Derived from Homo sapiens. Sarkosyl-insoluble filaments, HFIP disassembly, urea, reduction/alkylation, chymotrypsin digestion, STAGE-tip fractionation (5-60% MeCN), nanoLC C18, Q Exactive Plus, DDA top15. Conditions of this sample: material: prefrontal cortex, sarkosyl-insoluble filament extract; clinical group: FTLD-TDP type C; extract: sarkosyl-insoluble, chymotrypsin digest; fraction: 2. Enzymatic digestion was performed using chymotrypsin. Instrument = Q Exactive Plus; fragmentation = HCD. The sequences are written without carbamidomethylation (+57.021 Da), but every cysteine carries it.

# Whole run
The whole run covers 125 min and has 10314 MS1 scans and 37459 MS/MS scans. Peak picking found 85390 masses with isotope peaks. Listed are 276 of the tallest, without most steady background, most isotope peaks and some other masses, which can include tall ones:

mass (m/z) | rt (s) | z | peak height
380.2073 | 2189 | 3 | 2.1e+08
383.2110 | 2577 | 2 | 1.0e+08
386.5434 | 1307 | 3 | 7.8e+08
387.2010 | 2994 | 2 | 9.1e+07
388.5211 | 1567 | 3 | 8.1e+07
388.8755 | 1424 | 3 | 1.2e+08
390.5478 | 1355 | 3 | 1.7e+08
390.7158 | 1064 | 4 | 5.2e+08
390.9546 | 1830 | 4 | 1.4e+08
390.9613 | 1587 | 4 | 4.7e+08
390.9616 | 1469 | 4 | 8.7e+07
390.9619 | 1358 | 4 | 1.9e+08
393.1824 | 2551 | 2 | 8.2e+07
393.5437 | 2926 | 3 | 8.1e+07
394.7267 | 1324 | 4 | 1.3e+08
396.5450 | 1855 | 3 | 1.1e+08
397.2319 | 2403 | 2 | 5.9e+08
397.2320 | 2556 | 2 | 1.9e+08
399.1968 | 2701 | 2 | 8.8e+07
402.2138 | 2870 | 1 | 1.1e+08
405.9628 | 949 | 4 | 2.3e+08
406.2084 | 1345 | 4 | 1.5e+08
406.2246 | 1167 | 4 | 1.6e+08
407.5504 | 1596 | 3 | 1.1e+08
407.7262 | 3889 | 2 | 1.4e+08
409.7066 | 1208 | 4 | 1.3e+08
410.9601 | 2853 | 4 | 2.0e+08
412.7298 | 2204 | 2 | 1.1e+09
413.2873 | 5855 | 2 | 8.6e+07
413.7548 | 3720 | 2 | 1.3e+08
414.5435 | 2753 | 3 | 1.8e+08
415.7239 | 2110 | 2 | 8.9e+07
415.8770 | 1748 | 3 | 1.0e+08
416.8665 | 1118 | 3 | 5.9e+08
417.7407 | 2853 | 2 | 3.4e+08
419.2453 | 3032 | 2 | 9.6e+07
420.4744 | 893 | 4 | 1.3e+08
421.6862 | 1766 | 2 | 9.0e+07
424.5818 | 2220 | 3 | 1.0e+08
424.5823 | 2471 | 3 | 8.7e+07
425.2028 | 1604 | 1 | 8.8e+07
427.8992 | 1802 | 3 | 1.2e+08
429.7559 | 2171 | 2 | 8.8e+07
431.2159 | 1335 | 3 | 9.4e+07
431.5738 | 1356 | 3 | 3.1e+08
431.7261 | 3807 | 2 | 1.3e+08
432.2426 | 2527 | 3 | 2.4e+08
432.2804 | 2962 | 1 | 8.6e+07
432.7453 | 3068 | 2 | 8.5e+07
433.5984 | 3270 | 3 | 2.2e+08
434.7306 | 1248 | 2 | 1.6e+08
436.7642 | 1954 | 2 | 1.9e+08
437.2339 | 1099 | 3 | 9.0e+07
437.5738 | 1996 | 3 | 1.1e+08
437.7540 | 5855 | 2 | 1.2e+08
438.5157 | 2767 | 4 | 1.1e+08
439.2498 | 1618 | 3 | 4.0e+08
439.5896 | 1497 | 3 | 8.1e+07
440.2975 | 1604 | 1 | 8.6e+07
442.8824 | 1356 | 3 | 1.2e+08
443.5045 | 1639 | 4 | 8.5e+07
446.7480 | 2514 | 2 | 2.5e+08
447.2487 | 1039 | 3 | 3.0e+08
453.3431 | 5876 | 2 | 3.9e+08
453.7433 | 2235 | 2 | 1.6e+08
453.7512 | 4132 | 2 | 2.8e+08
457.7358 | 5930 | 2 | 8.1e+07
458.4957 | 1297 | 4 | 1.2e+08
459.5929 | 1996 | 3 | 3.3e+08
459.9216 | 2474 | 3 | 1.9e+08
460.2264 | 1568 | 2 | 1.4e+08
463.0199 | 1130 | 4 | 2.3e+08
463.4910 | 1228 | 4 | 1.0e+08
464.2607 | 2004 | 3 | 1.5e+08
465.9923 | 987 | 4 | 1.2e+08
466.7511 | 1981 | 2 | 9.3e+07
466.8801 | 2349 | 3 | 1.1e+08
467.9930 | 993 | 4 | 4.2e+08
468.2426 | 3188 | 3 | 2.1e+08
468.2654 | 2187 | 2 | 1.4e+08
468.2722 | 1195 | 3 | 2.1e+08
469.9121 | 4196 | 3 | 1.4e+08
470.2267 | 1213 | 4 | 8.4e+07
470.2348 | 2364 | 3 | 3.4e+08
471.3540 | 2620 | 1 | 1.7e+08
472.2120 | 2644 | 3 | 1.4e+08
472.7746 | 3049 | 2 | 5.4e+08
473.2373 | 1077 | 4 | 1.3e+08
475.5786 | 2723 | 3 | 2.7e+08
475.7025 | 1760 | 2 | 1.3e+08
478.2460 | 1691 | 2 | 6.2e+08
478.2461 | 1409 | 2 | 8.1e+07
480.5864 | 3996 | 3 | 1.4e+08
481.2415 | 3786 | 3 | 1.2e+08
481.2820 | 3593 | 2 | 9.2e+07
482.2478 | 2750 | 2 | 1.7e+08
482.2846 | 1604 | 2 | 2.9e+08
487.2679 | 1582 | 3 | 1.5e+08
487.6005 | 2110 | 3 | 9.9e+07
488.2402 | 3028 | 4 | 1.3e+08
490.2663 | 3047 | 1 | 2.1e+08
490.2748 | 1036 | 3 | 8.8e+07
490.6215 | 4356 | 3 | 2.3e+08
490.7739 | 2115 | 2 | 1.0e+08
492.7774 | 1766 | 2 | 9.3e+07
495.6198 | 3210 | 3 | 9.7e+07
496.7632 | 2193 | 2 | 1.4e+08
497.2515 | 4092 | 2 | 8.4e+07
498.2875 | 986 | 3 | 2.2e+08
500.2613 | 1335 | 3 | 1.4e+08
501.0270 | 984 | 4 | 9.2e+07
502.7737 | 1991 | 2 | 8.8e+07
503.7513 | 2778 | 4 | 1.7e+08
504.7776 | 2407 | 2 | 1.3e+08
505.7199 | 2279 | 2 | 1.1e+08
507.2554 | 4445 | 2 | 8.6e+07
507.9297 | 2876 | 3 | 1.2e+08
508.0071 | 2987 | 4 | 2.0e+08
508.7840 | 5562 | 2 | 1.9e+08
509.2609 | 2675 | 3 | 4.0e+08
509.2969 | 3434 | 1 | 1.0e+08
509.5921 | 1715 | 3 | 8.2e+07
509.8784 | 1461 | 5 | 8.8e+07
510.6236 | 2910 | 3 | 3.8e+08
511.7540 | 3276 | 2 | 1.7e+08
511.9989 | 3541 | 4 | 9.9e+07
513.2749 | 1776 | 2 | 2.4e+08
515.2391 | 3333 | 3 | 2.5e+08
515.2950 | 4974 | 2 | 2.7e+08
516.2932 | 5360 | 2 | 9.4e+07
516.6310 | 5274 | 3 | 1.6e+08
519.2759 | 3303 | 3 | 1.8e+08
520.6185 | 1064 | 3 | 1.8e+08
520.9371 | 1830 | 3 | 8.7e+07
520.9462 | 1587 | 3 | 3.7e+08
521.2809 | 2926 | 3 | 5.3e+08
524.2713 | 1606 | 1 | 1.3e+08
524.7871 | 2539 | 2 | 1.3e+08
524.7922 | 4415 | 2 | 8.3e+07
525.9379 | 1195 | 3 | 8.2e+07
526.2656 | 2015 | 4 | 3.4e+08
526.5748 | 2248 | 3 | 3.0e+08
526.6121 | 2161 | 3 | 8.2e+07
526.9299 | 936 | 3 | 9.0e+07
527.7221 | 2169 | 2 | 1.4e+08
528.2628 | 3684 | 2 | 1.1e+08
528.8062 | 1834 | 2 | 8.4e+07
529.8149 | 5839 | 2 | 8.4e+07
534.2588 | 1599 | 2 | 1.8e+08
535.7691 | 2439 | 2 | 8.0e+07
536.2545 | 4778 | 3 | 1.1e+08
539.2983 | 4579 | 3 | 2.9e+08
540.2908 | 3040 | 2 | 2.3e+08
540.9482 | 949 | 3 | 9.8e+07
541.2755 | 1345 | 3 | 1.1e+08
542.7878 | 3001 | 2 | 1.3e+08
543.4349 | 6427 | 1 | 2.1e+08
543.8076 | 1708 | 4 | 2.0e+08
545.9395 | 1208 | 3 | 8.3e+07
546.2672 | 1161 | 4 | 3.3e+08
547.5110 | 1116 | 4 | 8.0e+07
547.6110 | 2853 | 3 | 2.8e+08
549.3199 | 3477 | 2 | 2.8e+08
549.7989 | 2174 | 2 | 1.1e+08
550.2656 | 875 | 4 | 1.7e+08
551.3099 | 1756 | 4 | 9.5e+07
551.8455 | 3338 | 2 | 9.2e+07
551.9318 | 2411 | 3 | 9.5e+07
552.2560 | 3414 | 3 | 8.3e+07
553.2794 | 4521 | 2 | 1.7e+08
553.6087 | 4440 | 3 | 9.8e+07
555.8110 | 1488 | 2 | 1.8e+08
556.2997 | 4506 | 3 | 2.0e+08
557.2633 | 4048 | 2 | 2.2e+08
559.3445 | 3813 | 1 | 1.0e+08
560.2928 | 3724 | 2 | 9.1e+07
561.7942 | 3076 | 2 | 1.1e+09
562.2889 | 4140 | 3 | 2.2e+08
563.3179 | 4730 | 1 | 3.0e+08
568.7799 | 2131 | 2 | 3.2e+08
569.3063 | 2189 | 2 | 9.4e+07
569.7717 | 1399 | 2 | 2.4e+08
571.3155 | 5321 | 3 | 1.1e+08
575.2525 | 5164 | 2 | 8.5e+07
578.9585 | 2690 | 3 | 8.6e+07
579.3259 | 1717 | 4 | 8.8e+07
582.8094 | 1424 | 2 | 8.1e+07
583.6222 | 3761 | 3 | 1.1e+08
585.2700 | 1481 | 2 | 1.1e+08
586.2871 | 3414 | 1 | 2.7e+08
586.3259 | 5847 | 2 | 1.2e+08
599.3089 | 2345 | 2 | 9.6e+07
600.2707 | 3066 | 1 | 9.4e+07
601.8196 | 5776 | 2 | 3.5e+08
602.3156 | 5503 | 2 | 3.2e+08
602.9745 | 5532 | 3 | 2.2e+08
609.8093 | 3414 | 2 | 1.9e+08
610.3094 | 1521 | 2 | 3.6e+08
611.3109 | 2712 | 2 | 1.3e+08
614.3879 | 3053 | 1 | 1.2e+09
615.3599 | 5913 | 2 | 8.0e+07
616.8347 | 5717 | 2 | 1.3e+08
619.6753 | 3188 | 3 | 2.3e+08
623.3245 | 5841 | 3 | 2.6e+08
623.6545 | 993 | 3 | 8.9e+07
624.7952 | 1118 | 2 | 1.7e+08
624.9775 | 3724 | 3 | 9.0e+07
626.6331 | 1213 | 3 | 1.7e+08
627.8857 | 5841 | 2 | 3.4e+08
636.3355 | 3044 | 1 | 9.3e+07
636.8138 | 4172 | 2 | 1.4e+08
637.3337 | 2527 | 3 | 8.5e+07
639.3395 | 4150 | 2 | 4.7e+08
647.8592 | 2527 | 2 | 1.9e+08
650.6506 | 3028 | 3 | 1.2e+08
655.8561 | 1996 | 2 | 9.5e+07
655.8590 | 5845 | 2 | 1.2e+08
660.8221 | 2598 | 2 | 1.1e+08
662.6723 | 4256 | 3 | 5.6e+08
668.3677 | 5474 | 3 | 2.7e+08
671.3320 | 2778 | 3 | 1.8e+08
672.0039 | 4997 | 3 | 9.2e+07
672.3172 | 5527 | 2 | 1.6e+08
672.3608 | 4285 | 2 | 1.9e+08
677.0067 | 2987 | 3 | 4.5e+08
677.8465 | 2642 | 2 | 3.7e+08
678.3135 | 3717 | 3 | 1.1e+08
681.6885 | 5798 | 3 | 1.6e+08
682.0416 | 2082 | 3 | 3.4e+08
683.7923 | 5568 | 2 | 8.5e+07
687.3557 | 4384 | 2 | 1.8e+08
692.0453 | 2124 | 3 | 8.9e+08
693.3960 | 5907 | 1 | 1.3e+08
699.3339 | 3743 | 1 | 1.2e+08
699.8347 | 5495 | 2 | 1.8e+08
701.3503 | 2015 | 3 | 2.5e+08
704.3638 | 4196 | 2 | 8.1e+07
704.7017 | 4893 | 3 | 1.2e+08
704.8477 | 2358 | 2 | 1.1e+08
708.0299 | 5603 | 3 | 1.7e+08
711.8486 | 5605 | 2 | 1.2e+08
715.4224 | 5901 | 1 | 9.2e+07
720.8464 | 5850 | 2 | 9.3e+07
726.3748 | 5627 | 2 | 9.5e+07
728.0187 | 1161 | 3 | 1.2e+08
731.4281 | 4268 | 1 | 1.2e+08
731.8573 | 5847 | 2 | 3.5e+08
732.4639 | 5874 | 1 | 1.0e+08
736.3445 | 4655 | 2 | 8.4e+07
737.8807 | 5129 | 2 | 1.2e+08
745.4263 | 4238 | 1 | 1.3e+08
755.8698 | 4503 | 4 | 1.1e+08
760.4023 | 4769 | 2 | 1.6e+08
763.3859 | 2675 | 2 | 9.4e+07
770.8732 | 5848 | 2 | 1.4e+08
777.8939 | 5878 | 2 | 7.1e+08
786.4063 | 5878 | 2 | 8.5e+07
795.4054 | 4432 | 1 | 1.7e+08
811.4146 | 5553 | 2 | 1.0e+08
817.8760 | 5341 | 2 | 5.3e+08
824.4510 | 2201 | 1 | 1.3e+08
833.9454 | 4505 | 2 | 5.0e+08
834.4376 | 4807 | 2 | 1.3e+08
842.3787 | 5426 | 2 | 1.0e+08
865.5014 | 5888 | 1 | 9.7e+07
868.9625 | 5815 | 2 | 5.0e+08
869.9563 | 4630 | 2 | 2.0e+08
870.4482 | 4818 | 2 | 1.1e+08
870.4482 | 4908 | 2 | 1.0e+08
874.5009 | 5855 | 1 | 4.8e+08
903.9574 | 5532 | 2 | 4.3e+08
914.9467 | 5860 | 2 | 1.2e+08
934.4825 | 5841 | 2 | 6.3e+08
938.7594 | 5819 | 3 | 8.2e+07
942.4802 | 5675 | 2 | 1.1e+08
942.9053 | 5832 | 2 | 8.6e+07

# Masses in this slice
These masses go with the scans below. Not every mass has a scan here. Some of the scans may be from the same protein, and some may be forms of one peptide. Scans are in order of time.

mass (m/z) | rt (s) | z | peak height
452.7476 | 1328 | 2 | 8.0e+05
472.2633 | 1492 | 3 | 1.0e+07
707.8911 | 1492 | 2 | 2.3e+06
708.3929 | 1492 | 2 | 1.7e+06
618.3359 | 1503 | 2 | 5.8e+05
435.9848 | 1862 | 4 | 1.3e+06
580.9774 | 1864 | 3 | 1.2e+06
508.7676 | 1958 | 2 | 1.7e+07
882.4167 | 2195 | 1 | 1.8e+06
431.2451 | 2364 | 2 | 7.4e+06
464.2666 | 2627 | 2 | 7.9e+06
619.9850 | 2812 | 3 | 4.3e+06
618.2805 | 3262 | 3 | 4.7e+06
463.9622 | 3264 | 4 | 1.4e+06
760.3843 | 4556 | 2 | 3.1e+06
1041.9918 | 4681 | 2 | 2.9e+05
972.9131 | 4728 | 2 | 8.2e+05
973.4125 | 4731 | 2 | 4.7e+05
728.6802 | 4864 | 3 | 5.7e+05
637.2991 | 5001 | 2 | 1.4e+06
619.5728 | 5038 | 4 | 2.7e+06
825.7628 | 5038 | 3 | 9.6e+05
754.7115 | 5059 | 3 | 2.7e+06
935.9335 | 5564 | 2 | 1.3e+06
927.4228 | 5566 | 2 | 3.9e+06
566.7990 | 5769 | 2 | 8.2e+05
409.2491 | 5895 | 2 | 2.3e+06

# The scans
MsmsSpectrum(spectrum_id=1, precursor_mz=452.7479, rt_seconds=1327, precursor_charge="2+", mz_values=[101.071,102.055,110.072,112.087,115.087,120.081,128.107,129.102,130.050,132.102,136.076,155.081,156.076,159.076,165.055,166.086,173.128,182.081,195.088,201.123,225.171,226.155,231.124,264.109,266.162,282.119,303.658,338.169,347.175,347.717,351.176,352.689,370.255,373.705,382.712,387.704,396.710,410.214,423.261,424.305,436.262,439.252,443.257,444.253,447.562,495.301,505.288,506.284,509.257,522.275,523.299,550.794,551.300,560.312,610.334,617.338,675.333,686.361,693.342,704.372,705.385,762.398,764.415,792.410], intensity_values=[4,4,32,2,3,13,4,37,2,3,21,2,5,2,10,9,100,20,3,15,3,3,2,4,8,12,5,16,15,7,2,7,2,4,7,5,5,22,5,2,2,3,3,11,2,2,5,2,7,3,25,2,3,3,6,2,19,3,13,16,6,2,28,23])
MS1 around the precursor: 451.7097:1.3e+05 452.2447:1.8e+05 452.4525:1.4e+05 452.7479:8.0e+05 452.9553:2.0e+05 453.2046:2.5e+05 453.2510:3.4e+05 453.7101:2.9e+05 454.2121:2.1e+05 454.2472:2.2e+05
Potential peptides: {"SISGHKIY": 0.99}
Assigned peaks: {"110.072": "imm(H)", "136.076": "imm(Y)", "173.128": "a2+", "182.081": "y1+", "201.123": "b2+", "264.109": "internal SGH-H2O", "282.119": "internal SGH", "352.689": "y6++", "410.214": "internal SGHK", "423.261": "y3+", "560.312": "y4+", "610.334": "b6+", "617.338": "y5+", "686.361": "y6-H2O+", "704.372": "y6+"}

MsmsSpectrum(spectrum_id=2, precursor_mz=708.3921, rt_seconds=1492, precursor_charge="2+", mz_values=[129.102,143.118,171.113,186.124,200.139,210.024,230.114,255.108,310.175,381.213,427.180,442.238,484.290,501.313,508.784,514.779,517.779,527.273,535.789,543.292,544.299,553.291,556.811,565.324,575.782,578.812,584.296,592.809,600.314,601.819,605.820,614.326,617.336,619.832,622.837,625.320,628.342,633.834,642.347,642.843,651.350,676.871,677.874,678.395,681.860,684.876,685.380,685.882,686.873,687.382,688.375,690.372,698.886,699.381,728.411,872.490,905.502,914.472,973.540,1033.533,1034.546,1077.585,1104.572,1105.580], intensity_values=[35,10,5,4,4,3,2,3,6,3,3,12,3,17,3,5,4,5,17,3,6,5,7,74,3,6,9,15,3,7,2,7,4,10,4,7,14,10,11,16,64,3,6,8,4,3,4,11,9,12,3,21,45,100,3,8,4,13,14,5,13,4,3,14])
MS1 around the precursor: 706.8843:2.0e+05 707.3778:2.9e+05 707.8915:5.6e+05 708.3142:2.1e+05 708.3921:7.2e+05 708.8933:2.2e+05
Potential peptides: {"GLDRTGKGERNVL at M+1": 0.99}
Assigned peaks: {"143.118": "a2+", "171.113": "b2+", "186.124": "internal GK", "442.238": "b4+", "484.290": "y4-NH3+", "501.313": "y4+", "527.273": "b10-NH3++", "535.789": "b10++", "543.292": "b5+", "544.299": "b5+ M+1", "556.811": "y10-NH3++", "565.324": "y10++", "584.296": "b11-NH3++", "592.809": "b11++", "600.314": "b6+", "614.326": "y11-NH3++", "622.837": "y11++", "633.834": "b12-NH3++", "642.347": "b12++", "687.382": "y6+", "698.886": "parent-H2O++", "699.381": "parent-NH3++", "728.411": "b7+", "872.490": "y8+", "914.472": "b9+", "973.540": "y9+"}

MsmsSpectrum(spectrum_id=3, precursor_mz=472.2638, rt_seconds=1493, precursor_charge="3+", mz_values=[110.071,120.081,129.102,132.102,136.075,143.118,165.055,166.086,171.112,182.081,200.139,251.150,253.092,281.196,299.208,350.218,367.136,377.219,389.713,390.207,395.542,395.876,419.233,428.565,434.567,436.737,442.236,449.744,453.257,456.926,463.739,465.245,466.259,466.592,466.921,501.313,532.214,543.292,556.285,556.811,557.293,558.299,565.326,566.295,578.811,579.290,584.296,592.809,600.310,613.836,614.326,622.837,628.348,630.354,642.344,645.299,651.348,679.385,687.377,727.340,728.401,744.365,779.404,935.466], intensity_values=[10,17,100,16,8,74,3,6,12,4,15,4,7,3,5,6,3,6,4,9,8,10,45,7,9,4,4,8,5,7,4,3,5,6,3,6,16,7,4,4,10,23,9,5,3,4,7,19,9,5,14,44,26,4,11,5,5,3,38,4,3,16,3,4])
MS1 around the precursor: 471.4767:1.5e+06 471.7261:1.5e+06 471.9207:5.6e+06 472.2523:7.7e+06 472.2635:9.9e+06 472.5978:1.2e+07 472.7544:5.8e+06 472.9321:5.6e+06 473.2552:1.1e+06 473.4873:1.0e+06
Potential peptides: {"GLDRTGKGERNVL": 0.99}
Assigned peaks: {"132.102": "y1+", "143.118": "a2+", "171.112": "b2+", "377.219": "y10+++", "442.236": "b4+", "453.257": "y12+++", "466.259": "parent-H2O+++", "466.592": "parent-NH3+++", "501.313": "y4+", "543.292": "b5+", "556.811": "y10-NH3++", "565.326": "y10++", "584.296": "b11-NH3++", "592.809": "b11++", "600.310": "b6+", "613.836": "y11-H2O++", "614.326": "y11-NH3++", "622.837": "y11++", "630.354": "y5+", "642.344": "b12++", "679.385": "y12++", "687.377": "y6+", "728.401": "b7+"}
Apparently also in the isolation window: AKVIHDNF [z=2] - y1+ 166.086, b2+ 200.139, b3+ 299.208, y4+ 532.214, y5+ 645.299, y6+ 744.365

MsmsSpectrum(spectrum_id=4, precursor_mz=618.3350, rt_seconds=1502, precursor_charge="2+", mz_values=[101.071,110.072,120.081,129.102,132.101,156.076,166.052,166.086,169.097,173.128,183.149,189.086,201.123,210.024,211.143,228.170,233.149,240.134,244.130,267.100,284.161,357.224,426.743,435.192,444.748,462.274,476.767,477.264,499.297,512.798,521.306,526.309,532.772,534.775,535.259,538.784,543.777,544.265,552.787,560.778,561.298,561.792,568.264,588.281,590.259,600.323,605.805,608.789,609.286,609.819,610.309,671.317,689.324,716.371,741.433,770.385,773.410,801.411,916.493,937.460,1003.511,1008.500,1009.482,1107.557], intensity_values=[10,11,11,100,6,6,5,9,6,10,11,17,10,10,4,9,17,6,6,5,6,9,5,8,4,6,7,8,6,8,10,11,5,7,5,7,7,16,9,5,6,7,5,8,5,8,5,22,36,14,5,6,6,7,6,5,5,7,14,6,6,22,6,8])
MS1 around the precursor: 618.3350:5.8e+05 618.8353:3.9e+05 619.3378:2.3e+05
Potential peptides: {"KVACEKTVSTL": 0.99}
Assigned peaks: {"132.101": "y1+", "211.143": "b2-NH3+", "228.170": "b2+", "233.149": "y2+", "543.777": "b10-H2O++", "552.787": "b10++", "588.281": "b5+", "609.819": "parent-NH3++", "716.371": "b6+", "916.493": "b8+", "937.460": "y8+", "1003.511": "b9+", "1008.500": "y9+", "1107.557": "y10+"}

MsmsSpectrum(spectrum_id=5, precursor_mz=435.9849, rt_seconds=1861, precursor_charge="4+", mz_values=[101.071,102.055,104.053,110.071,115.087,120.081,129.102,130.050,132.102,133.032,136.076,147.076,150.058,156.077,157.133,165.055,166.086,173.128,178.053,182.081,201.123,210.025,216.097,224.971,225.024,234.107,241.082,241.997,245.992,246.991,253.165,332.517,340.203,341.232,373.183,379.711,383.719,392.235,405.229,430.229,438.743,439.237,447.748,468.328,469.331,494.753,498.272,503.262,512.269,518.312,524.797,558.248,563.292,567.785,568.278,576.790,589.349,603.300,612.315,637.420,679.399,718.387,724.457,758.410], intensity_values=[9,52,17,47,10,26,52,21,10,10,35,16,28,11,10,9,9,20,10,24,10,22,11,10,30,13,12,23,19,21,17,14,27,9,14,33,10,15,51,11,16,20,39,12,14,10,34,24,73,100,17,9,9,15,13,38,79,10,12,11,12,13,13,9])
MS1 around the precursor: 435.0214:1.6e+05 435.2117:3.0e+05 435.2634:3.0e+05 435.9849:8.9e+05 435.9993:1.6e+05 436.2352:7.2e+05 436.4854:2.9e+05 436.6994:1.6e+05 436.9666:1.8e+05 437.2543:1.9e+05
Potential peptides: {"SGRKIHSQEEALRVM": 0.99}
Assigned peaks: {"101.071": "imm(Q)", "102.055": "imm(E)", "104.053": "imm(M)", "110.071": "imm(H)", "150.058": "y1+", "216.097": "internal SQ", "340.203": "b6++", "383.719": "b7++", "405.229": "y3+", "438.743": "b8-H2O++", "439.237": "b8-NH3++", "447.748": "b8++", "498.272": "b13+++", "503.262": "b9-H2O++", "512.269": "b9++", "518.312": "y4+", "567.785": "b10-H2O++", "568.278": "b10-NH3++", "576.790": "b10++", "589.349": "y5+", "603.300": "b11-H2O++", "612.315": "b11++", "679.399": "b6+", "718.387": "y6+"}

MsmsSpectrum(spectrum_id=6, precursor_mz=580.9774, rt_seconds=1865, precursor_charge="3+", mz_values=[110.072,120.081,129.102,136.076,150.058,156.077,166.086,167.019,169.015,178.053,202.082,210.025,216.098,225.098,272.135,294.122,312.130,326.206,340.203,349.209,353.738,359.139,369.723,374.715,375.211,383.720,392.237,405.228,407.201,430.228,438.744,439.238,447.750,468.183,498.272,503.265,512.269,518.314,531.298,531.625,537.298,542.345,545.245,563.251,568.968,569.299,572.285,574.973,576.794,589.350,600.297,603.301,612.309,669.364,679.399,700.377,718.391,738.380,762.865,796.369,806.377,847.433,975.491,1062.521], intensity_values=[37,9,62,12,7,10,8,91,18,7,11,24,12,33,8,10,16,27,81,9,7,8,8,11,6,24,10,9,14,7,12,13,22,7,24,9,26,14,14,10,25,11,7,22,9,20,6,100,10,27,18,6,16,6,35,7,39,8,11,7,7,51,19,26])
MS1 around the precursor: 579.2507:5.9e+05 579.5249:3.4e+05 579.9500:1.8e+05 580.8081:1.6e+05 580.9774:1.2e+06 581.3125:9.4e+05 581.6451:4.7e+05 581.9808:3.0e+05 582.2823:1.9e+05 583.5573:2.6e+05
Same neutral mass as scan 5, in a different charge state and at about the same time. Shared peaks include scan 5's b9++, b10++, b11++, y1+, y3+, y4+, y5+ and y6+.
Potential peptides: {"SGRKIHSQEEALRVM": 0.99}
Assigned peaks: {"110.072": "imm(H)", "150.058": "y1+", "216.098": "internal SQ", "225.098": "internal HS", "340.203": "b6++", "374.715": "b7-H2O++", "375.211": "b7-NH3++", "383.720": "b7++", "405.228": "y3+", "438.744": "b8-H2O++", "439.238": "b8-NH3++", "447.750": "b8++", "503.265": "b9-H2O++", "512.269": "b9++", "518.314": "y4+", "542.345": "b5+", "574.973": "parent-H2O+++", "576.794": "b10++", "589.350": "y5+", "600.297": "y10++", "603.301": "b11-H2O++", "612.309": "b11++", "679.399": "b6+", "700.377": "y6-H2O+", "718.391": "y6+", "738.380": "b13-NH3++", "847.433": "y7+", "975.491": "y8+", "1062.521": "y9+"}

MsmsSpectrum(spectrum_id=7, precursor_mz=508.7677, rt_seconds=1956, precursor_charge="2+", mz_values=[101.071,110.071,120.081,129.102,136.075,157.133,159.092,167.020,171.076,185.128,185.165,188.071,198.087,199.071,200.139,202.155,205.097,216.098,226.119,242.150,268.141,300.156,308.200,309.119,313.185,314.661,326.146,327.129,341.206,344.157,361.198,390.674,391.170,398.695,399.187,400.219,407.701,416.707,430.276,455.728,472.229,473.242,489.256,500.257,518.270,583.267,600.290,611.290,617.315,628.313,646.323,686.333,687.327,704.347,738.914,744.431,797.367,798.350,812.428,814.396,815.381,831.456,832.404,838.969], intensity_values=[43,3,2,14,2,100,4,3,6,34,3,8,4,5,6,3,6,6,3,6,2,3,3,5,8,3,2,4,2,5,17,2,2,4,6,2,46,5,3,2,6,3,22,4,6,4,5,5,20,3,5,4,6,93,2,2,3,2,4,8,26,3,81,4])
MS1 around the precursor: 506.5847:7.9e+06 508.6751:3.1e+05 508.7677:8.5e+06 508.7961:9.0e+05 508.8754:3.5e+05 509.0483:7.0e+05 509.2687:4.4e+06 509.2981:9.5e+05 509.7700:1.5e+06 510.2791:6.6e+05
Potential peptides: {"ALQSQQRW": 0.99}
Assigned peaks: {"101.071": "imm(Q)", "157.133": "a2+", "159.092": "imm(W)", "185.128": "b2+", "198.087": "internal QS-H2O", "205.097": "y1+", "216.098": "internal QS", "242.150": "internal LQ", "313.185": "b3+", "326.146": "internal QSQ-H2O", "344.157": "internal QSQ", "361.198": "y2+", "400.219": "b4+", "407.701": "y6-H2O++", "416.707": "y6++", "472.229": "y3-NH3+", "489.256": "y3+", "500.257": "parent-NH3++", "600.290": "y4-NH3+", "617.315": "y4+", "686.333": "y5-H2O+", "687.327": "y5-NH3+", "704.347": "y5+", "814.396": "y6-H2O+", "815.381": "y6-NH3+", "832.404": "y6+"}

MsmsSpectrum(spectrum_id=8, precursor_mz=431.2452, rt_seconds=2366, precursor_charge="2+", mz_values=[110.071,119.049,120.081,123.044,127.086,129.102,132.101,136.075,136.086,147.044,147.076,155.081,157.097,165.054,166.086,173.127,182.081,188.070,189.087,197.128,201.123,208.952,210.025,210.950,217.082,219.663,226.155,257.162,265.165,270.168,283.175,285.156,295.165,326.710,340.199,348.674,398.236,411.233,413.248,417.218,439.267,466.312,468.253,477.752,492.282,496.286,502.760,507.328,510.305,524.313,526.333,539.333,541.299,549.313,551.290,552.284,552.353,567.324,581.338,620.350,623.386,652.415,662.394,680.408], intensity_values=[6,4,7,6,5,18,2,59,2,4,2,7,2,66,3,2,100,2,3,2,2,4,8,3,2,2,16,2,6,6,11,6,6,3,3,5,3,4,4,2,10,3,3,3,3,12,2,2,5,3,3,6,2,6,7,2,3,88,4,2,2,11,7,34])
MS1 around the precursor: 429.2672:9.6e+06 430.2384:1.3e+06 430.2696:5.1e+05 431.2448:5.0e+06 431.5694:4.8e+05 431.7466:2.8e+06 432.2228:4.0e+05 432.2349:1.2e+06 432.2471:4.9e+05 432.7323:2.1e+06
Potential peptides: {"GPKGVGAIY": 0.99}
Assigned peaks: {"127.086": "a2+", "129.102": "internal GV-CO", "136.075": "imm(Y)", "155.081": "b2+", "157.097": "internal GV", "182.081": "y1+", "226.155": "internal PK", "265.165": "b3-H2O+", "283.175": "b3+", "285.156": "internal GVGA", "295.165": "y2+", "340.199": "b4+", "439.267": "b5+", "496.286": "b6+", "510.305": "internal PKGVGA", "539.333": "a7+", "549.313": "b7-H2O+", "567.324": "b7+", "652.415": "a8+", "662.394": "b8-H2O+", "680.408": "b8+"}

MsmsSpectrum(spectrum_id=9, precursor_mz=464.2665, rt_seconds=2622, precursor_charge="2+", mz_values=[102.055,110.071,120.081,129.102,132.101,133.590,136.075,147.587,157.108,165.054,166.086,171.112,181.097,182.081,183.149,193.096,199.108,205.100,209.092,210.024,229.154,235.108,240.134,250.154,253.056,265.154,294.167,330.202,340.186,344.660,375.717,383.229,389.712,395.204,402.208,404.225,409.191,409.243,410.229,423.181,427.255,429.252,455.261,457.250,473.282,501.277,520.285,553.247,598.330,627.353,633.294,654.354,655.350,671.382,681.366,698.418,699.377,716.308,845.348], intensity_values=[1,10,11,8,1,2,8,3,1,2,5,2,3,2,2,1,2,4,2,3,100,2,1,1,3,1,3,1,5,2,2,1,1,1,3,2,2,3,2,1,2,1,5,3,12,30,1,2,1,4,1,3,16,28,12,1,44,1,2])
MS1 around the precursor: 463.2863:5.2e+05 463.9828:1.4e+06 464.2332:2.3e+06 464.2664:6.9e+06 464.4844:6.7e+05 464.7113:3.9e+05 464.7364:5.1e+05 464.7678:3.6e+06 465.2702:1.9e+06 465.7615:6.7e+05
Potential peptides: {"RSGTVPTPL": 0.99}
Assigned peaks: {"132.101": "y1+", "171.112": "internal PT-CO", "181.097": "internal PT-H2O", "193.096": "b4-NH3++", "199.108": "internal PT", "229.154": "y2+", "330.202": "y3+", "389.712": "b8-H2O++", "402.208": "b4+", "409.243": "y4-H2O+", "427.255": "y4+", "455.261": "parent-H2O++", "473.282": "a5+", "501.277": "b5+", "598.330": "b6+", "671.382": "a7+", "681.366": "b7-H2O+", "699.377": "b7+"}

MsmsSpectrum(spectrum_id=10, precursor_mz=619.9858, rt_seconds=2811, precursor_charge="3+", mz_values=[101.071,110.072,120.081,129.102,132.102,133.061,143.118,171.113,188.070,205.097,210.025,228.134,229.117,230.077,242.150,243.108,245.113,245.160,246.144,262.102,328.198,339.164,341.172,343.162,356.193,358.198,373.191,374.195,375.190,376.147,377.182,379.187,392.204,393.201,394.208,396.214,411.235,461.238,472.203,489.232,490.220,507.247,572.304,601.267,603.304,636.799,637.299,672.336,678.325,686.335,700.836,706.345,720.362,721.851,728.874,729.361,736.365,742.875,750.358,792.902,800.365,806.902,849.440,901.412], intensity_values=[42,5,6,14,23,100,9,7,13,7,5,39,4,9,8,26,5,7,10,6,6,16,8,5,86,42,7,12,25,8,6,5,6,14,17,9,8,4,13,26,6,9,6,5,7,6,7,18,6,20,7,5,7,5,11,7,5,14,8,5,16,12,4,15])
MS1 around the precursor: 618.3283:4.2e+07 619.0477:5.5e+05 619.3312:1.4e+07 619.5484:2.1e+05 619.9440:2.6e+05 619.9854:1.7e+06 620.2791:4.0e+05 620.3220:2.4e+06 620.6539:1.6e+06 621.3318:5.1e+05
Potential peptides: {"NDSQRQATKDAGVIAGLN": 0.99}
Assigned peaks: {"101.071": "imm(Q)", "133.061": "y1+", "228.134": "y2-H2O+", "229.117": "y2-NH3+", "230.077": "b2+", "242.150": "internal IAG", "246.144": "y2+", "343.162": "internal DAGV", "356.193": "y4-H2O+", "601.267": "b5+", "636.799": "b12++", "637.299": "b12++ M+1", "686.335": "b13++", "742.875": "b14++", "800.365": "b7+", "806.902": "b16++", "901.412": "b8+"}

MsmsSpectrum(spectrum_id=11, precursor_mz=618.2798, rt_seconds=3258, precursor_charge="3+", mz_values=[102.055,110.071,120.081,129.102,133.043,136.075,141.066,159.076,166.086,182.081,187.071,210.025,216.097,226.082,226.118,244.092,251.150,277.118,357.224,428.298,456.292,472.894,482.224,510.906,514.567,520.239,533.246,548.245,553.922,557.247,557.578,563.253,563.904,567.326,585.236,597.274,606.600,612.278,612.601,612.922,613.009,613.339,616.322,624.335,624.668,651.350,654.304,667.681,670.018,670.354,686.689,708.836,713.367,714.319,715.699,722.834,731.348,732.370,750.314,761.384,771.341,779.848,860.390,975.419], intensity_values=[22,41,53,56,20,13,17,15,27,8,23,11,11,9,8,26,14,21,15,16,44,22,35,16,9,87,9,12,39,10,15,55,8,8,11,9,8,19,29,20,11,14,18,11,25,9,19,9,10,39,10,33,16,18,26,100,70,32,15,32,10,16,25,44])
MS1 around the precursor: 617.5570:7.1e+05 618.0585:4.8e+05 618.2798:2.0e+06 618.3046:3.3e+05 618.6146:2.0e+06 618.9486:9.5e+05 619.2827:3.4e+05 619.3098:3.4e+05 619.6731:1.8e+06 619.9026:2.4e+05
Potential peptides: {"RISVCDEDKFGHNEF": 0.99}
Assigned peaks: {"102.055": "imm(E)", "110.071": "imm(H)", "120.081": "imm(F)", "133.043": "imm(C(cam))", "166.086": "y1+", "277.118": "y2-H2O+", "357.224": "b3+", "428.298": "a4+", "456.292": "b4+", "520.239": "internal EDKF", "585.236": "y5-H2O+", "612.278": "parent-H2O+++", "612.601": "parent-NH3+++", "616.322": "b5+", "654.304": "b11++", "714.319": "b6-NH3+", "722.834": "b12++", "731.348": "b6+", "750.314": "y6+", "771.341": "b13-NH3++", "779.848": "b13++", "860.390": "b7+", "975.419": "b8+"}

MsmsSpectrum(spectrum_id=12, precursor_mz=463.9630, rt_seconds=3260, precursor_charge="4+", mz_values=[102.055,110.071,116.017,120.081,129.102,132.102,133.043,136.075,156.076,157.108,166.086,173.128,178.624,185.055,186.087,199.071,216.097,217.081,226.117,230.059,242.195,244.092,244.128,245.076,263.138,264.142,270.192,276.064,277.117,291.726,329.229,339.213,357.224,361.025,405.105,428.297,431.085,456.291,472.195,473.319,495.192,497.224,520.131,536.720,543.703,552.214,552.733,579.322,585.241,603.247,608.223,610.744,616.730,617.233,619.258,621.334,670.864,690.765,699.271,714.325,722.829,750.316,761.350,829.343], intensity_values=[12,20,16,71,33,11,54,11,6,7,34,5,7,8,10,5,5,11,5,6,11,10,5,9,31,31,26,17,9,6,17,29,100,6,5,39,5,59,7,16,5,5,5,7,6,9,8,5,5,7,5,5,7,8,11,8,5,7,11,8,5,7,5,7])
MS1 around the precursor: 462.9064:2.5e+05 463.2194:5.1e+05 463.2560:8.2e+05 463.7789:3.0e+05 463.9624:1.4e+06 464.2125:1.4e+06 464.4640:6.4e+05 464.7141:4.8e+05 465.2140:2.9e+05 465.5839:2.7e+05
Same neutral mass as scan 11, in a different charge state and at about the same time. Recurring here: that scan's b3+, b4+, b12++, y1+ and y6+.
Potential peptides: {"RISVCDEDKFGHNEF": 0.99}
Assigned peaks: {"102.055": "imm(E)", "110.071": "imm(H)", "120.081": "imm(F)", "133.043": "imm(C(cam))", "166.086": "y1+", "216.097": "internal NE-CO", "217.081": "internal DE-CO", "242.195": "a2+", "244.092": "internal NE", "244.128": "internal DK", "245.076": "internal DE", "270.192": "b2+", "276.064": "internal CD", "277.117": "y2-H2O+", "329.229": "a3+", "339.213": "b3-H2O+", "357.224": "b3+", "405.105": "internal CDE", "428.297": "a4+", "456.291": "b4+", "497.224": "y8++", "520.131": "internal CDED", "552.733": "y9-H2O++", "585.241": "y5-H2O+", "603.247": "y5+", "610.744": "y10-NH3++", "619.258": "y10++", "690.765": "y11-NH3++", "699.271": "y11++", "714.325": "b6-NH3+", "722.829": "b12++", "750.316": "y6+"}

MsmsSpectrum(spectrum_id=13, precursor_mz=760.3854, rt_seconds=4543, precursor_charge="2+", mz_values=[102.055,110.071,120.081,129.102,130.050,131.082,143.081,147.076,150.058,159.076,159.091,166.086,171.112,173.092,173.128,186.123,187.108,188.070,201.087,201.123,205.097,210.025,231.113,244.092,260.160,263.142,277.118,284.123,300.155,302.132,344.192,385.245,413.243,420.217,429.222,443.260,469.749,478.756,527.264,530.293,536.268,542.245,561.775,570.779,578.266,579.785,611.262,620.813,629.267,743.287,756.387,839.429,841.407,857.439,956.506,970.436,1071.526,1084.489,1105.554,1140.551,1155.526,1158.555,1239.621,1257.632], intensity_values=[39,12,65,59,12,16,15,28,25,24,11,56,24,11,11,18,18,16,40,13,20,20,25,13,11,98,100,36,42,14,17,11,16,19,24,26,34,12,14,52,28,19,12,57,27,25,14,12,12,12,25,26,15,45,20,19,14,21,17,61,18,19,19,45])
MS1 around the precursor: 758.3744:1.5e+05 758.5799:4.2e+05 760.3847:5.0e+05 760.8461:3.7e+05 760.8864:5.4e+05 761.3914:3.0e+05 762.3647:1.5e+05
Potential peptides: {"SAGKVSPETVDSVIM": 0.99}
Assigned peaks: {"102.055": "imm(E)", "131.082": "a2+", "150.058": "y1+", "159.076": "b2+", "173.128": "internal TV-CO", "186.123": "internal GK", "187.108": "internal VS", "201.123": "internal TV", "263.142": "y2+", "284.123": "internal VDS-H2O", "302.132": "internal VDS", "344.192": "b4+", "420.217": "b9-H2O++", "429.222": "b9++", "443.260": "b5+", "469.749": "b10-H2O++", "478.756": "b10++", "527.264": "b11-H2O++", "530.293": "b6+", "536.268": "b11++", "542.245": "internal PETVD", "570.779": "b12-H2O++", "579.785": "b12++", "756.387": "b8+", "839.429": "b9-H2O+", "857.439": "b9+", "956.506": "b10+", "1071.526": "b11+", "1140.551": "b12-H2O+", "1158.555": "b12+", "1239.621": "b13-H2O+", "1257.632": "b13+"}

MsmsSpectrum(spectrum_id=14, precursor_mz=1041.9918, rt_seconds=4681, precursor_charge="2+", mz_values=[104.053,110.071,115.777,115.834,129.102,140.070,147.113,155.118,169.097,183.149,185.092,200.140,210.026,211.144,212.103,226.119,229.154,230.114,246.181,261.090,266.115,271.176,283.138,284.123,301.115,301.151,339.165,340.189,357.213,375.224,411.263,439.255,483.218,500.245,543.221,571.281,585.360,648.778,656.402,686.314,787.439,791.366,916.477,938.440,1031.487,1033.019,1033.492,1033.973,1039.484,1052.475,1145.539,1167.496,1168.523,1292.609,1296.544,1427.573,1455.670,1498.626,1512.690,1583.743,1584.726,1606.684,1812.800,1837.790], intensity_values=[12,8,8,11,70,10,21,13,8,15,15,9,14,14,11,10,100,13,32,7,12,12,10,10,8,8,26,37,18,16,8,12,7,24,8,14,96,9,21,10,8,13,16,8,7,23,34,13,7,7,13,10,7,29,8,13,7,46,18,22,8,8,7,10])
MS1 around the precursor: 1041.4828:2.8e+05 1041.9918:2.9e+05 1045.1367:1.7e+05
Potential peptides: {"KAANDAGYFNDEMAPIEVK": 0.99}
Assigned peaks: {"104.053": "imm(M)", "129.102": "y1-H2O+", "147.113": "y1+", "169.097": "internal AP", "183.149": "internal PI-CO", "200.140": "b2+", "211.144": "internal PI", "229.154": "y2-NH3+", "246.181": "y2+", "261.090": "internal EM", "271.176": "b3+", "301.115": "internal AND", "357.213": "y3-H2O+", "375.224": "y3+", "439.255": "internal PIEV", "483.218": "b5-NH3+", "500.245": "b5+", "571.281": "b6+", "585.360": "y5+", "648.778": "b12++", "656.402": "y6+", "787.439": "y7+", "791.366": "b8+", "916.477": "y8+", "938.440": "b9+", "1033.492": "parent-NH3++", "1052.475": "b10+", "1145.539": "y10+", "1167.496": "b11+", "1292.609": "y11+", "1296.544": "b12+", "1427.573": "b13+", "1455.670": "y12+", "1498.626": "b14+", "1512.690": "y13+", "1583.743": "y14+", "1812.800": "y16+", "1837.790": "b17+"}

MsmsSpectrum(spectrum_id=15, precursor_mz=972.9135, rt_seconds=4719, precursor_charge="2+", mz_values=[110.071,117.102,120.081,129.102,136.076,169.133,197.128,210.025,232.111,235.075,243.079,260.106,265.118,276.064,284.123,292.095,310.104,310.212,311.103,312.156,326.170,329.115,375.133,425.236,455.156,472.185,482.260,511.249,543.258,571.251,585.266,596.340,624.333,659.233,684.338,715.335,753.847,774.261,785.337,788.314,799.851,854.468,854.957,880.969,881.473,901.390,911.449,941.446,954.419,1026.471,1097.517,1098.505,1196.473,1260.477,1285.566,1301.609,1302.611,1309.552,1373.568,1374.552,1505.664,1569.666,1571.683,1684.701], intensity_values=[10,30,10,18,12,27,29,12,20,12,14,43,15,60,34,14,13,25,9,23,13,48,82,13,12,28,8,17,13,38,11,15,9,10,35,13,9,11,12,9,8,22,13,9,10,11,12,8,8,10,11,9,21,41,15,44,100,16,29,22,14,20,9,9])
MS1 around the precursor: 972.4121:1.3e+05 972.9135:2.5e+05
Potential peptides: {"VCDPVLGDKWDGEGSM(+15.99)Y at M+1": 0.99}
Assigned peaks: {"136.076": "imm(Y)", "232.111": "a2+", "260.106": "b2+", "265.118": "y2-CH4SO+", "292.095": "internal GSM(+15.99)", "310.212": "internal PVL", "311.103": "y2-H2O+", "312.156": "internal DPV", "329.115": "y2+", "375.133": "b3+", "425.236": "internal DPVL", "455.156": "y4-H2O+", "472.185": "b4+", "482.260": "internal PVLGD", "543.258": "a5+", "571.251": "b5+", "659.233": "y6+", "684.338": "b6+", "774.261": "y7+", "785.337": "y14++", "799.851": "b15-NH3++", "1260.477": "y11+", "1285.566": "b11+", "1373.568": "y12+", "1569.666": "y14+", "1684.701": "y15+"}

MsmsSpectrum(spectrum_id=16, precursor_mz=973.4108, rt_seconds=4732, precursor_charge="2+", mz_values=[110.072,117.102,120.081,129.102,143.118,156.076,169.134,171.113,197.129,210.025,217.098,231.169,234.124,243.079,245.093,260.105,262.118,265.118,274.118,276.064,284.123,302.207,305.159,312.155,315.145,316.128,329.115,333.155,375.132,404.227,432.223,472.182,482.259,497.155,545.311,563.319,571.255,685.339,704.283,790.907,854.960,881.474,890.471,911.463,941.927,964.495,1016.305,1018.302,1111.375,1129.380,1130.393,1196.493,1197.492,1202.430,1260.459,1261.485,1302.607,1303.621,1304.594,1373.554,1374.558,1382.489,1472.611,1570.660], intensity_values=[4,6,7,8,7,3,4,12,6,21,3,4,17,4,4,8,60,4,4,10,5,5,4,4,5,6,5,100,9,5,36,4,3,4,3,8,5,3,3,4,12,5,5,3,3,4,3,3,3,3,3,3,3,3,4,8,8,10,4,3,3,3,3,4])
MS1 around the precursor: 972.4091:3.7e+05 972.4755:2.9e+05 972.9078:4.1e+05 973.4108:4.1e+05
Potential peptides: {"VCDPVLGDKWDGEGSM(+15.99)Y at M+2": 0.85, "something unlisted": 0.15}
Assigned peaks: {"260.105": "b2+", "265.118": "y2-CH4SO+", "329.115": "y2+", "375.132": "b3+", "472.182": "b4+", "571.255": "b5+", "1260.459": "y11+", "1373.554": "y12+", "1374.558": "y12+ M+1", "1472.611": "y13+"}

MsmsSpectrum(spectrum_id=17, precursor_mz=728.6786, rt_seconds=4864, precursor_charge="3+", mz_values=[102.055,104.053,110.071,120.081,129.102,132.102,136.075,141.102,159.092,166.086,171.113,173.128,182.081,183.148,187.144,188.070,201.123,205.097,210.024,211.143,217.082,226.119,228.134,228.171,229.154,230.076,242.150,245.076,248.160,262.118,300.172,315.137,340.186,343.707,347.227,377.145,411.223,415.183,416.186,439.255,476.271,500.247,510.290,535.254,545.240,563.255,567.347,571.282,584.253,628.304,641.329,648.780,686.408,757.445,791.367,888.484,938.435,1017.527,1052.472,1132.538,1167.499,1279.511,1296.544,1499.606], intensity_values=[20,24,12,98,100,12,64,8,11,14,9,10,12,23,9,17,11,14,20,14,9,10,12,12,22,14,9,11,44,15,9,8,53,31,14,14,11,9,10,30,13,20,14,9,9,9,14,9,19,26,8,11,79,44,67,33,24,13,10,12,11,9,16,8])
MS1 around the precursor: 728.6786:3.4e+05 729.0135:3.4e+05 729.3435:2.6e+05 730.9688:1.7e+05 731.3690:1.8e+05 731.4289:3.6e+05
Relative to scan 14, this peptide measures about 101.04 Da heavier. The peaks in common include that scan's b5+, b6+, b8+, b9+, b10+, b11+, b12+ and b12++. Shifted by that mass: that scan's y1+ to 248.160 (y2+ here), y2+ to 347.227 (y3+ here), y3+ to 476.271 (y4+ here), y5+ to 686.408 (y6+ here), y6+ to 757.445 (y7+ here).
Potential peptides: {"KAANDAGYFNDEMAPIEVKT": 0.99}
Assigned peaks: {"102.055": "y1-H2O+", "104.053": "imm(M)", "120.081": "imm(F)", "136.075": "imm(Y)", "183.148": "internal PI-CO", "211.143": "internal PI", "217.082": "internal DE-CO", "228.171": "internal VK", "230.076": "internal ND", "245.076": "internal DE", "248.160": "y2+", "262.118": "internal FN", "340.186": "internal PIE", "343.707": "y6++", "347.227": "y3+", "377.145": "internal FND", "411.223": "internal APIE", "439.255": "internal PIEV", "476.271": "y4+", "500.247": "b5+", "567.347": "internal PIEVK", "571.282": "b6+", "584.253": "b11++", "628.304": "b7+", "648.780": "b12++", "686.408": "y6+", "757.445": "y7+", "791.367": "b8+", "888.484": "y8+", "938.435": "b9+", "1017.527": "y9+", "1052.472": "b10+", "1167.499": "b11+", "1279.511": "b12-NH3+", "1296.544": "b12+"}

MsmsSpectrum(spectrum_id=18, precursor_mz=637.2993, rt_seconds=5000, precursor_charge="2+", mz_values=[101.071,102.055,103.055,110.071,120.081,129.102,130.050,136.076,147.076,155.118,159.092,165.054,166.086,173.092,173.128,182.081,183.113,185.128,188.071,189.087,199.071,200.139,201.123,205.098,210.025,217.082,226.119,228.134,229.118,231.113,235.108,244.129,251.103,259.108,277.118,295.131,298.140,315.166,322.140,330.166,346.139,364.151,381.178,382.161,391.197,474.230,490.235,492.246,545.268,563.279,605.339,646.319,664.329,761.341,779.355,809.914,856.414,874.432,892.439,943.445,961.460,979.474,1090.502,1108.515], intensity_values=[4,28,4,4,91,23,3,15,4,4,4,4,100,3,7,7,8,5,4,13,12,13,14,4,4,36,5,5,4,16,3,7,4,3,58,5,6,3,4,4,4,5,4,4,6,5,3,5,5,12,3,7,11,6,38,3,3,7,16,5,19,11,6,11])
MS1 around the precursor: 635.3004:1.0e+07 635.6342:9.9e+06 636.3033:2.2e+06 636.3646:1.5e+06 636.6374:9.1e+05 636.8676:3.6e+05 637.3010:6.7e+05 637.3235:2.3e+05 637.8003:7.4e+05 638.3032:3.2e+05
Potential peptides: {"KDFTATDLSEF": 0.99}
Assigned peaks: {"102.055": "imm(E)", "120.081": "imm(F)", "166.086": "y1+", "173.092": "internal TA", "173.128": "internal LS-CO", "183.113": "internal LS-H2O", "189.087": "internal TD-CO", "199.071": "internal TD-H2O", "201.123": "internal LS", "217.082": "internal TD", "226.119": "b2-H2O+", "229.118": "internal DL", "244.129": "b2+", "277.118": "y2-H2O+", "295.131": "y2+", "330.166": "internal TDL", "364.151": "y3-H2O+", "381.178": "b7-H2O++", "382.161": "y3+", "391.197": "b3+", "474.230": "b4-H2O+", "490.235": "b9++", "492.246": "b4+", "545.268": "b5-H2O+", "563.279": "b5+", "646.319": "b6-H2O+", "664.329": "b6+", "761.341": "b7-H2O+", "779.355": "b7+", "874.432": "b8-H2O+", "892.439": "b8+", "961.460": "b9-H2O+", "979.474": "b9+", "1090.502": "b10-H2O+", "1108.515": "b10+"}

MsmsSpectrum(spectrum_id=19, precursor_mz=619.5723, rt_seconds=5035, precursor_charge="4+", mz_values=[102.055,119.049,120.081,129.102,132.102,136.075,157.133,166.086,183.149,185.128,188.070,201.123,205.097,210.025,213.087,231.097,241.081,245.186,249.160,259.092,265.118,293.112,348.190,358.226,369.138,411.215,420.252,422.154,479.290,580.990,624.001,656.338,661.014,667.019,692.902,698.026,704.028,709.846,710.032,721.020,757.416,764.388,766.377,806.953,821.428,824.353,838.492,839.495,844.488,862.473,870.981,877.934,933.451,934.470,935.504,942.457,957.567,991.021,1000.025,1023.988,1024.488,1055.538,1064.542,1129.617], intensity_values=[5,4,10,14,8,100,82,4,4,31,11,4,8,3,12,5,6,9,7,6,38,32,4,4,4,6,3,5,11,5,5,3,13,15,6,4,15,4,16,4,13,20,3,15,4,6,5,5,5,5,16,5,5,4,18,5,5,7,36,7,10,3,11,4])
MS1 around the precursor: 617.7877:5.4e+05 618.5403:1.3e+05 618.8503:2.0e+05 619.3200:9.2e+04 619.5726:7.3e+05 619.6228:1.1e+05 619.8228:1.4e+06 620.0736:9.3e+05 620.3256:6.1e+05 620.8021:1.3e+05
Potential peptides: {"ALYEEEQVERVGDIEERGKIL": 0.99}
Assigned peaks: {"102.055": "imm(E)", "132.102": "y1+", "136.075": "imm(Y)", "157.133": "a2+", "185.128": "b2+", "231.097": "internal EE-CO", "241.081": "internal EE-H2O", "245.186": "y2+", "259.092": "internal EE", "265.118": "internal YE-CO", "293.112": "internal YE", "348.190": "b3+", "358.226": "y6++", "422.154": "internal YEE", "479.290": "y8++", "580.990": "y15+++", "624.001": "y16+++", "667.019": "y17+++", "692.902": "y12++", "710.032": "y18+++", "757.416": "y13++", "764.388": "y19+++", "806.953": "y14++", "844.488": "y7+", "862.473": "y15-NH3++", "870.981": "y15++", "935.504": "y16++", "957.567": "y8+", "991.021": "y17-H2O++", "1000.025": "y17++", "1055.538": "y18-H2O++", "1064.542": "y18++", "1129.617": "y10+"}

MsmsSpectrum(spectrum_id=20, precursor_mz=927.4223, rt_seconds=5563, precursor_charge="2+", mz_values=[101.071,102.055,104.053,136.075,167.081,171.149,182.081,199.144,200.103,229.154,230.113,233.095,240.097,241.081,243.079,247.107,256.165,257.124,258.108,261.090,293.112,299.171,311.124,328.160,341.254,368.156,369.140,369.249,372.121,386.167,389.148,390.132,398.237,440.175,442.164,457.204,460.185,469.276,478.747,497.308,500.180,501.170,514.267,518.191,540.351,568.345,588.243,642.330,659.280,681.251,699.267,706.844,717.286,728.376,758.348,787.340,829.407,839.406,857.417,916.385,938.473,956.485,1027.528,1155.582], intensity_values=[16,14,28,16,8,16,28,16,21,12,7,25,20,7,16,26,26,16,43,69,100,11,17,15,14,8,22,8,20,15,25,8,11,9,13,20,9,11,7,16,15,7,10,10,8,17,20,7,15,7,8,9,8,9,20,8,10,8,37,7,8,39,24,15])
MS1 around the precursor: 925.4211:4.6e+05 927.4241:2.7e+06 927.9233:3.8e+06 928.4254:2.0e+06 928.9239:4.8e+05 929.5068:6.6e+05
Potential peptides: {"VVGLGAACEVAQQEMEY": 0.99}
Assigned peaks: {"101.071": "imm(Q)", "102.055": "imm(E)", "104.053": "imm(M)", "136.075": "imm(Y)", "171.149": "a2+", "182.081": "y1+", "199.144": "b2+", "200.103": "internal AQ", "230.113": "internal QE-CO", "233.095": "internal EM-CO", "240.097": "internal QE-H2O", "243.079": "internal EM-H2O", "256.165": "b3+", "257.124": "internal QQ", "258.108": "internal QE", "261.090": "internal EM", "293.112": "y2-H2O+", "299.171": "internal VAQ", "311.124": "y2+", "328.160": "internal AQQ", "341.254": "a4+", "368.156": "internal QQE-H2O", "369.249": "b4+", "372.121": "internal EME-H2O", "386.167": "internal QQE", "389.148": "internal CEV", "390.132": "internal EME", "442.164": "y3+", "457.204": "internal AQQE", "460.185": "internal ACEV", "497.308": "b6+", "518.191": "internal QEME", "540.351": "a7+", "568.345": "b7+", "681.251": "y5-H2O+", "699.267": "y5+", "728.376": "b8+", "839.406": "b9-H2O+", "857.417": "b9+", "938.473": "b10-H2O+", "956.485": "b10+", "1027.528": "b11+", "1155.582": "b12+"}

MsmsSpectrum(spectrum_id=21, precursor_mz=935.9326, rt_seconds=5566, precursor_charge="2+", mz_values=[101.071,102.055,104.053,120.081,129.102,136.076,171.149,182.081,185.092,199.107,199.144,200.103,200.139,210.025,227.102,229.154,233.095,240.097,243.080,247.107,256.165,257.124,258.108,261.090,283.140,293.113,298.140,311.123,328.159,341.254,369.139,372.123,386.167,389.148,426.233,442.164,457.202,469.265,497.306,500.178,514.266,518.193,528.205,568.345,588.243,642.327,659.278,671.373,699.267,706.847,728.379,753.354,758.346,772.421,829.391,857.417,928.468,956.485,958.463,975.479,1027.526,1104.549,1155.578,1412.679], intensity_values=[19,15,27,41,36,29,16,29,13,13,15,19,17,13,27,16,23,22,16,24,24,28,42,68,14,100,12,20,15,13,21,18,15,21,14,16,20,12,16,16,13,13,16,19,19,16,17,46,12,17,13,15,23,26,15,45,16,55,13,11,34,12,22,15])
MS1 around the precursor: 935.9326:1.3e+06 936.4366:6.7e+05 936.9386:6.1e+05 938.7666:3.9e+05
Potential peptides: {"VVGLGAACEVAQQEM(+15.99)EY at M+1": 0.90}
Assigned peaks: {"101.071": "imm(Q)", "102.055": "imm(E)", "104.053": "imm(M)", "136.076": "imm(Y)", "171.149": "a2+", "182.081": "y1+", "199.144": "b2+", "200.103": "internal GAA", "256.165": "b3+", "293.113": "y2-H2O+", "311.123": "y2+", "328.159": "internal AQQ", "386.167": "internal QQE", "389.148": "internal CEV", "457.202": "internal AQQE", "497.306": "b6+", "568.345": "b7+", "728.379": "b8+", "857.417": "b9+", "956.485": "b10+", "1027.526": "b11+", "1155.578": "b12+", "1412.679": "b14+"}

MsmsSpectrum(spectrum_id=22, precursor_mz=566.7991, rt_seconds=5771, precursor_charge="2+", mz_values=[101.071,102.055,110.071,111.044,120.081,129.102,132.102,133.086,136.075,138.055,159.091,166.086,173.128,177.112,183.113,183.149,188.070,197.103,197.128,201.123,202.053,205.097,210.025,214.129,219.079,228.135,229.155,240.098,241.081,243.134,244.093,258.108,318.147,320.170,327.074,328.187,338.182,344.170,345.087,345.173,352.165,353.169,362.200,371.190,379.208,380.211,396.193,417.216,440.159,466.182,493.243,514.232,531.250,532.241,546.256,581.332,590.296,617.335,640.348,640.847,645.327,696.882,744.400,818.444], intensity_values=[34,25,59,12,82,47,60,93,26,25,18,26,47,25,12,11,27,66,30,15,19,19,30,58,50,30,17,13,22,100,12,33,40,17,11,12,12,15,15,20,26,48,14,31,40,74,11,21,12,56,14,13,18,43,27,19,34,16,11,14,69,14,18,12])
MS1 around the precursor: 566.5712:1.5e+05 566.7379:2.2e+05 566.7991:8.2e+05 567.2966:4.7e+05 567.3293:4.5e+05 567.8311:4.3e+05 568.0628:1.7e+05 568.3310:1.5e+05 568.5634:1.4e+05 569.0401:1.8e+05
Potential peptides: {"AM(+15.99)VVDIVQEL": 0.99}
Assigned peaks: {"101.071": "imm(Q)", "102.055": "imm(E)", "132.102": "y1+", "219.079": "b2+", "243.134": "y2-H2O+", "318.147": "b3+", "328.187": "internal VDI", "371.190": "y3-H2O+", "417.216": "b4+", "514.232": "b5-H2O+", "532.241": "b5+", "581.332": "b6-CH4SO+", "617.335": "a6+", "645.327": "b6+", "744.400": "b7+"}

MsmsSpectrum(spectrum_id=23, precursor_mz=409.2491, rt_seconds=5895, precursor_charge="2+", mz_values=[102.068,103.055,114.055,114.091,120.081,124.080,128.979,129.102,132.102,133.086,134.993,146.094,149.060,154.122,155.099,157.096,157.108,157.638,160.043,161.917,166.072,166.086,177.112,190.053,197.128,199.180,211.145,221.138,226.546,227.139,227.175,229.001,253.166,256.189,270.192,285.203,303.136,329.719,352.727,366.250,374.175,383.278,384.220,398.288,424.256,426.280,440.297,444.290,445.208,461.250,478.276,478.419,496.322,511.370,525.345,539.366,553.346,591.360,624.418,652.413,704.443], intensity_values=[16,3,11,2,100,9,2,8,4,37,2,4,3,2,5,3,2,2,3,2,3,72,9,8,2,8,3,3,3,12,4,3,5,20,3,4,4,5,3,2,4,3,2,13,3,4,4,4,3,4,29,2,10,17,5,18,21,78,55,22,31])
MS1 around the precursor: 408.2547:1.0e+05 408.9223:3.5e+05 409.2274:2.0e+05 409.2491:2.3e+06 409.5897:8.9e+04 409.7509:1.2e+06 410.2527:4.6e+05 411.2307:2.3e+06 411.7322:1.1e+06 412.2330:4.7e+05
Potential peptides: {"(+42.01)-ALLRGVF": 0.99}
Assigned peaks: {"114.055": "b1+", "120.081": "imm(F)", "129.102": "internal GV-CO", "157.096": "internal GV", "166.086": "y1+", "199.180": "internal LL-CO", "227.139": "b2+", "227.175": "internal LL", "270.192": "internal LR", "352.727": "y6++", "383.278": "internal LLR", "426.280": "internal LRGV", "440.297": "internal LLRG", "461.250": "y4-NH3+", "478.276": "y4+", "496.322": "b4+", "553.346": "b5+", "591.360": "y5+", "624.418": "a6+", "652.413": "b6+", "704.443": "y6+"}

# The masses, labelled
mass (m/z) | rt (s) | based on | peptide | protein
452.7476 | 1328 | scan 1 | SISGHKIY | NFS1
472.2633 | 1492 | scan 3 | GLDRTGKGERNVL | HSPA1A
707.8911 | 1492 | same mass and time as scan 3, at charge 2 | GLDRTGKGERNVL | HSPA1A
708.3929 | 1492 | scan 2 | GLDRTGKGERNVL at M+1 | HSPA1A
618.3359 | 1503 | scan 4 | KVACEKTVSTL | PDXK
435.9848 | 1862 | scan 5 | SGRKIHSQEEALRVM | PDXK
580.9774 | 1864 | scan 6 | SGRKIHSQEEALRVM | PDXK
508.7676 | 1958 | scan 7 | ALQSQQRW | ACAA2
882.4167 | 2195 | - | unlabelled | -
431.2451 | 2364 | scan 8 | GPKGVGAIY | NFS1
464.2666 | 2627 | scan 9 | RSGTVPTPL | NFS1
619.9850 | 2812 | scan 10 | NDSQRQATKDAGVIAGLN | HSPA1A (or a close relative)
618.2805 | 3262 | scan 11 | RISVCDEDKFGHNEF | RPH3A
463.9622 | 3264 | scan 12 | RISVCDEDKFGHNEF | RPH3A
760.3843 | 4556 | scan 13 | SAGKVSPETVDSVIM | ACAA2
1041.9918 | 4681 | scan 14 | KAANDAGYFNDEMAPIEVK | ACAA2
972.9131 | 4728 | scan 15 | VCDPVLGDKWDGEGSM(+15.99)Y at M+1 | PDXK
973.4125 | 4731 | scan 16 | VCDPVLGDKWDGEGSM(+15.99)Y at M+2 | PDXK
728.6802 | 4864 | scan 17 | KAANDAGYFNDEMAPIEVKT | ACAA2
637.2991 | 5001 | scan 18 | KDFTATDLSEF | ACAA2
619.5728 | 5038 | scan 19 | ALYEEEQVERVGDIEERGKIL | RPH3A
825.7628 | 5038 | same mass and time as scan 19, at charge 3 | ALYEEEQVERVGDIEERGKIL | RPH3A
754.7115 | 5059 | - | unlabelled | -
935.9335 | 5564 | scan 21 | VVGLGAACEVAQQEM(+15.99)EY at M+1 | NFS1
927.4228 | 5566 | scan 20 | VVGLGAACEVAQQEMEY | NFS1
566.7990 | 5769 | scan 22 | AM(+15.99)VVDIVQEL | PDXK
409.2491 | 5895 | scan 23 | (+42.01)-ALLRGVF | ACAA2 (or a close relative)

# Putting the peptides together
- Scans 1, 8, 9, 20 and 21: 4 peptides of Cysteine desulfurase (NFS1, Q9Y697). These scans cover residues 253-269 and 292-317 of its 457 residues.
- Scans 2, 3 and 10: 2 peptides of Heat shock 70 kDa protein 1A (HSPA1A, P0DMV8). These scans cover residues 151-168 and 184-196 of its 641 residues. 1 of the peptides could also come from a close relative.
- Scans 4, 5, 6, 15, 16 and 22: 4 peptides of Pyridoxal kinase (PDXK, O00764). These scans cover residues 92-101, 111-127, 158-172 and 253-263 of its 312 residues.
- Scans 7, 13, 14, 17, 18 and 23: 6 peptides of 3-ketoacyl-CoA thiolase, mitochondrial (ACAA2, P42765). These scans cover residues 2-8, 25-35, 42-56 and 183-210 of its 397 residues. 1 of the peptides could also come from a close relative.
- Scans 11, 12 and 19: 2 peptides of Rabphilin-3A (RPH3A, Q9Y2J0). These scans cover residues 479-493 and 535-555 of its 694 residues.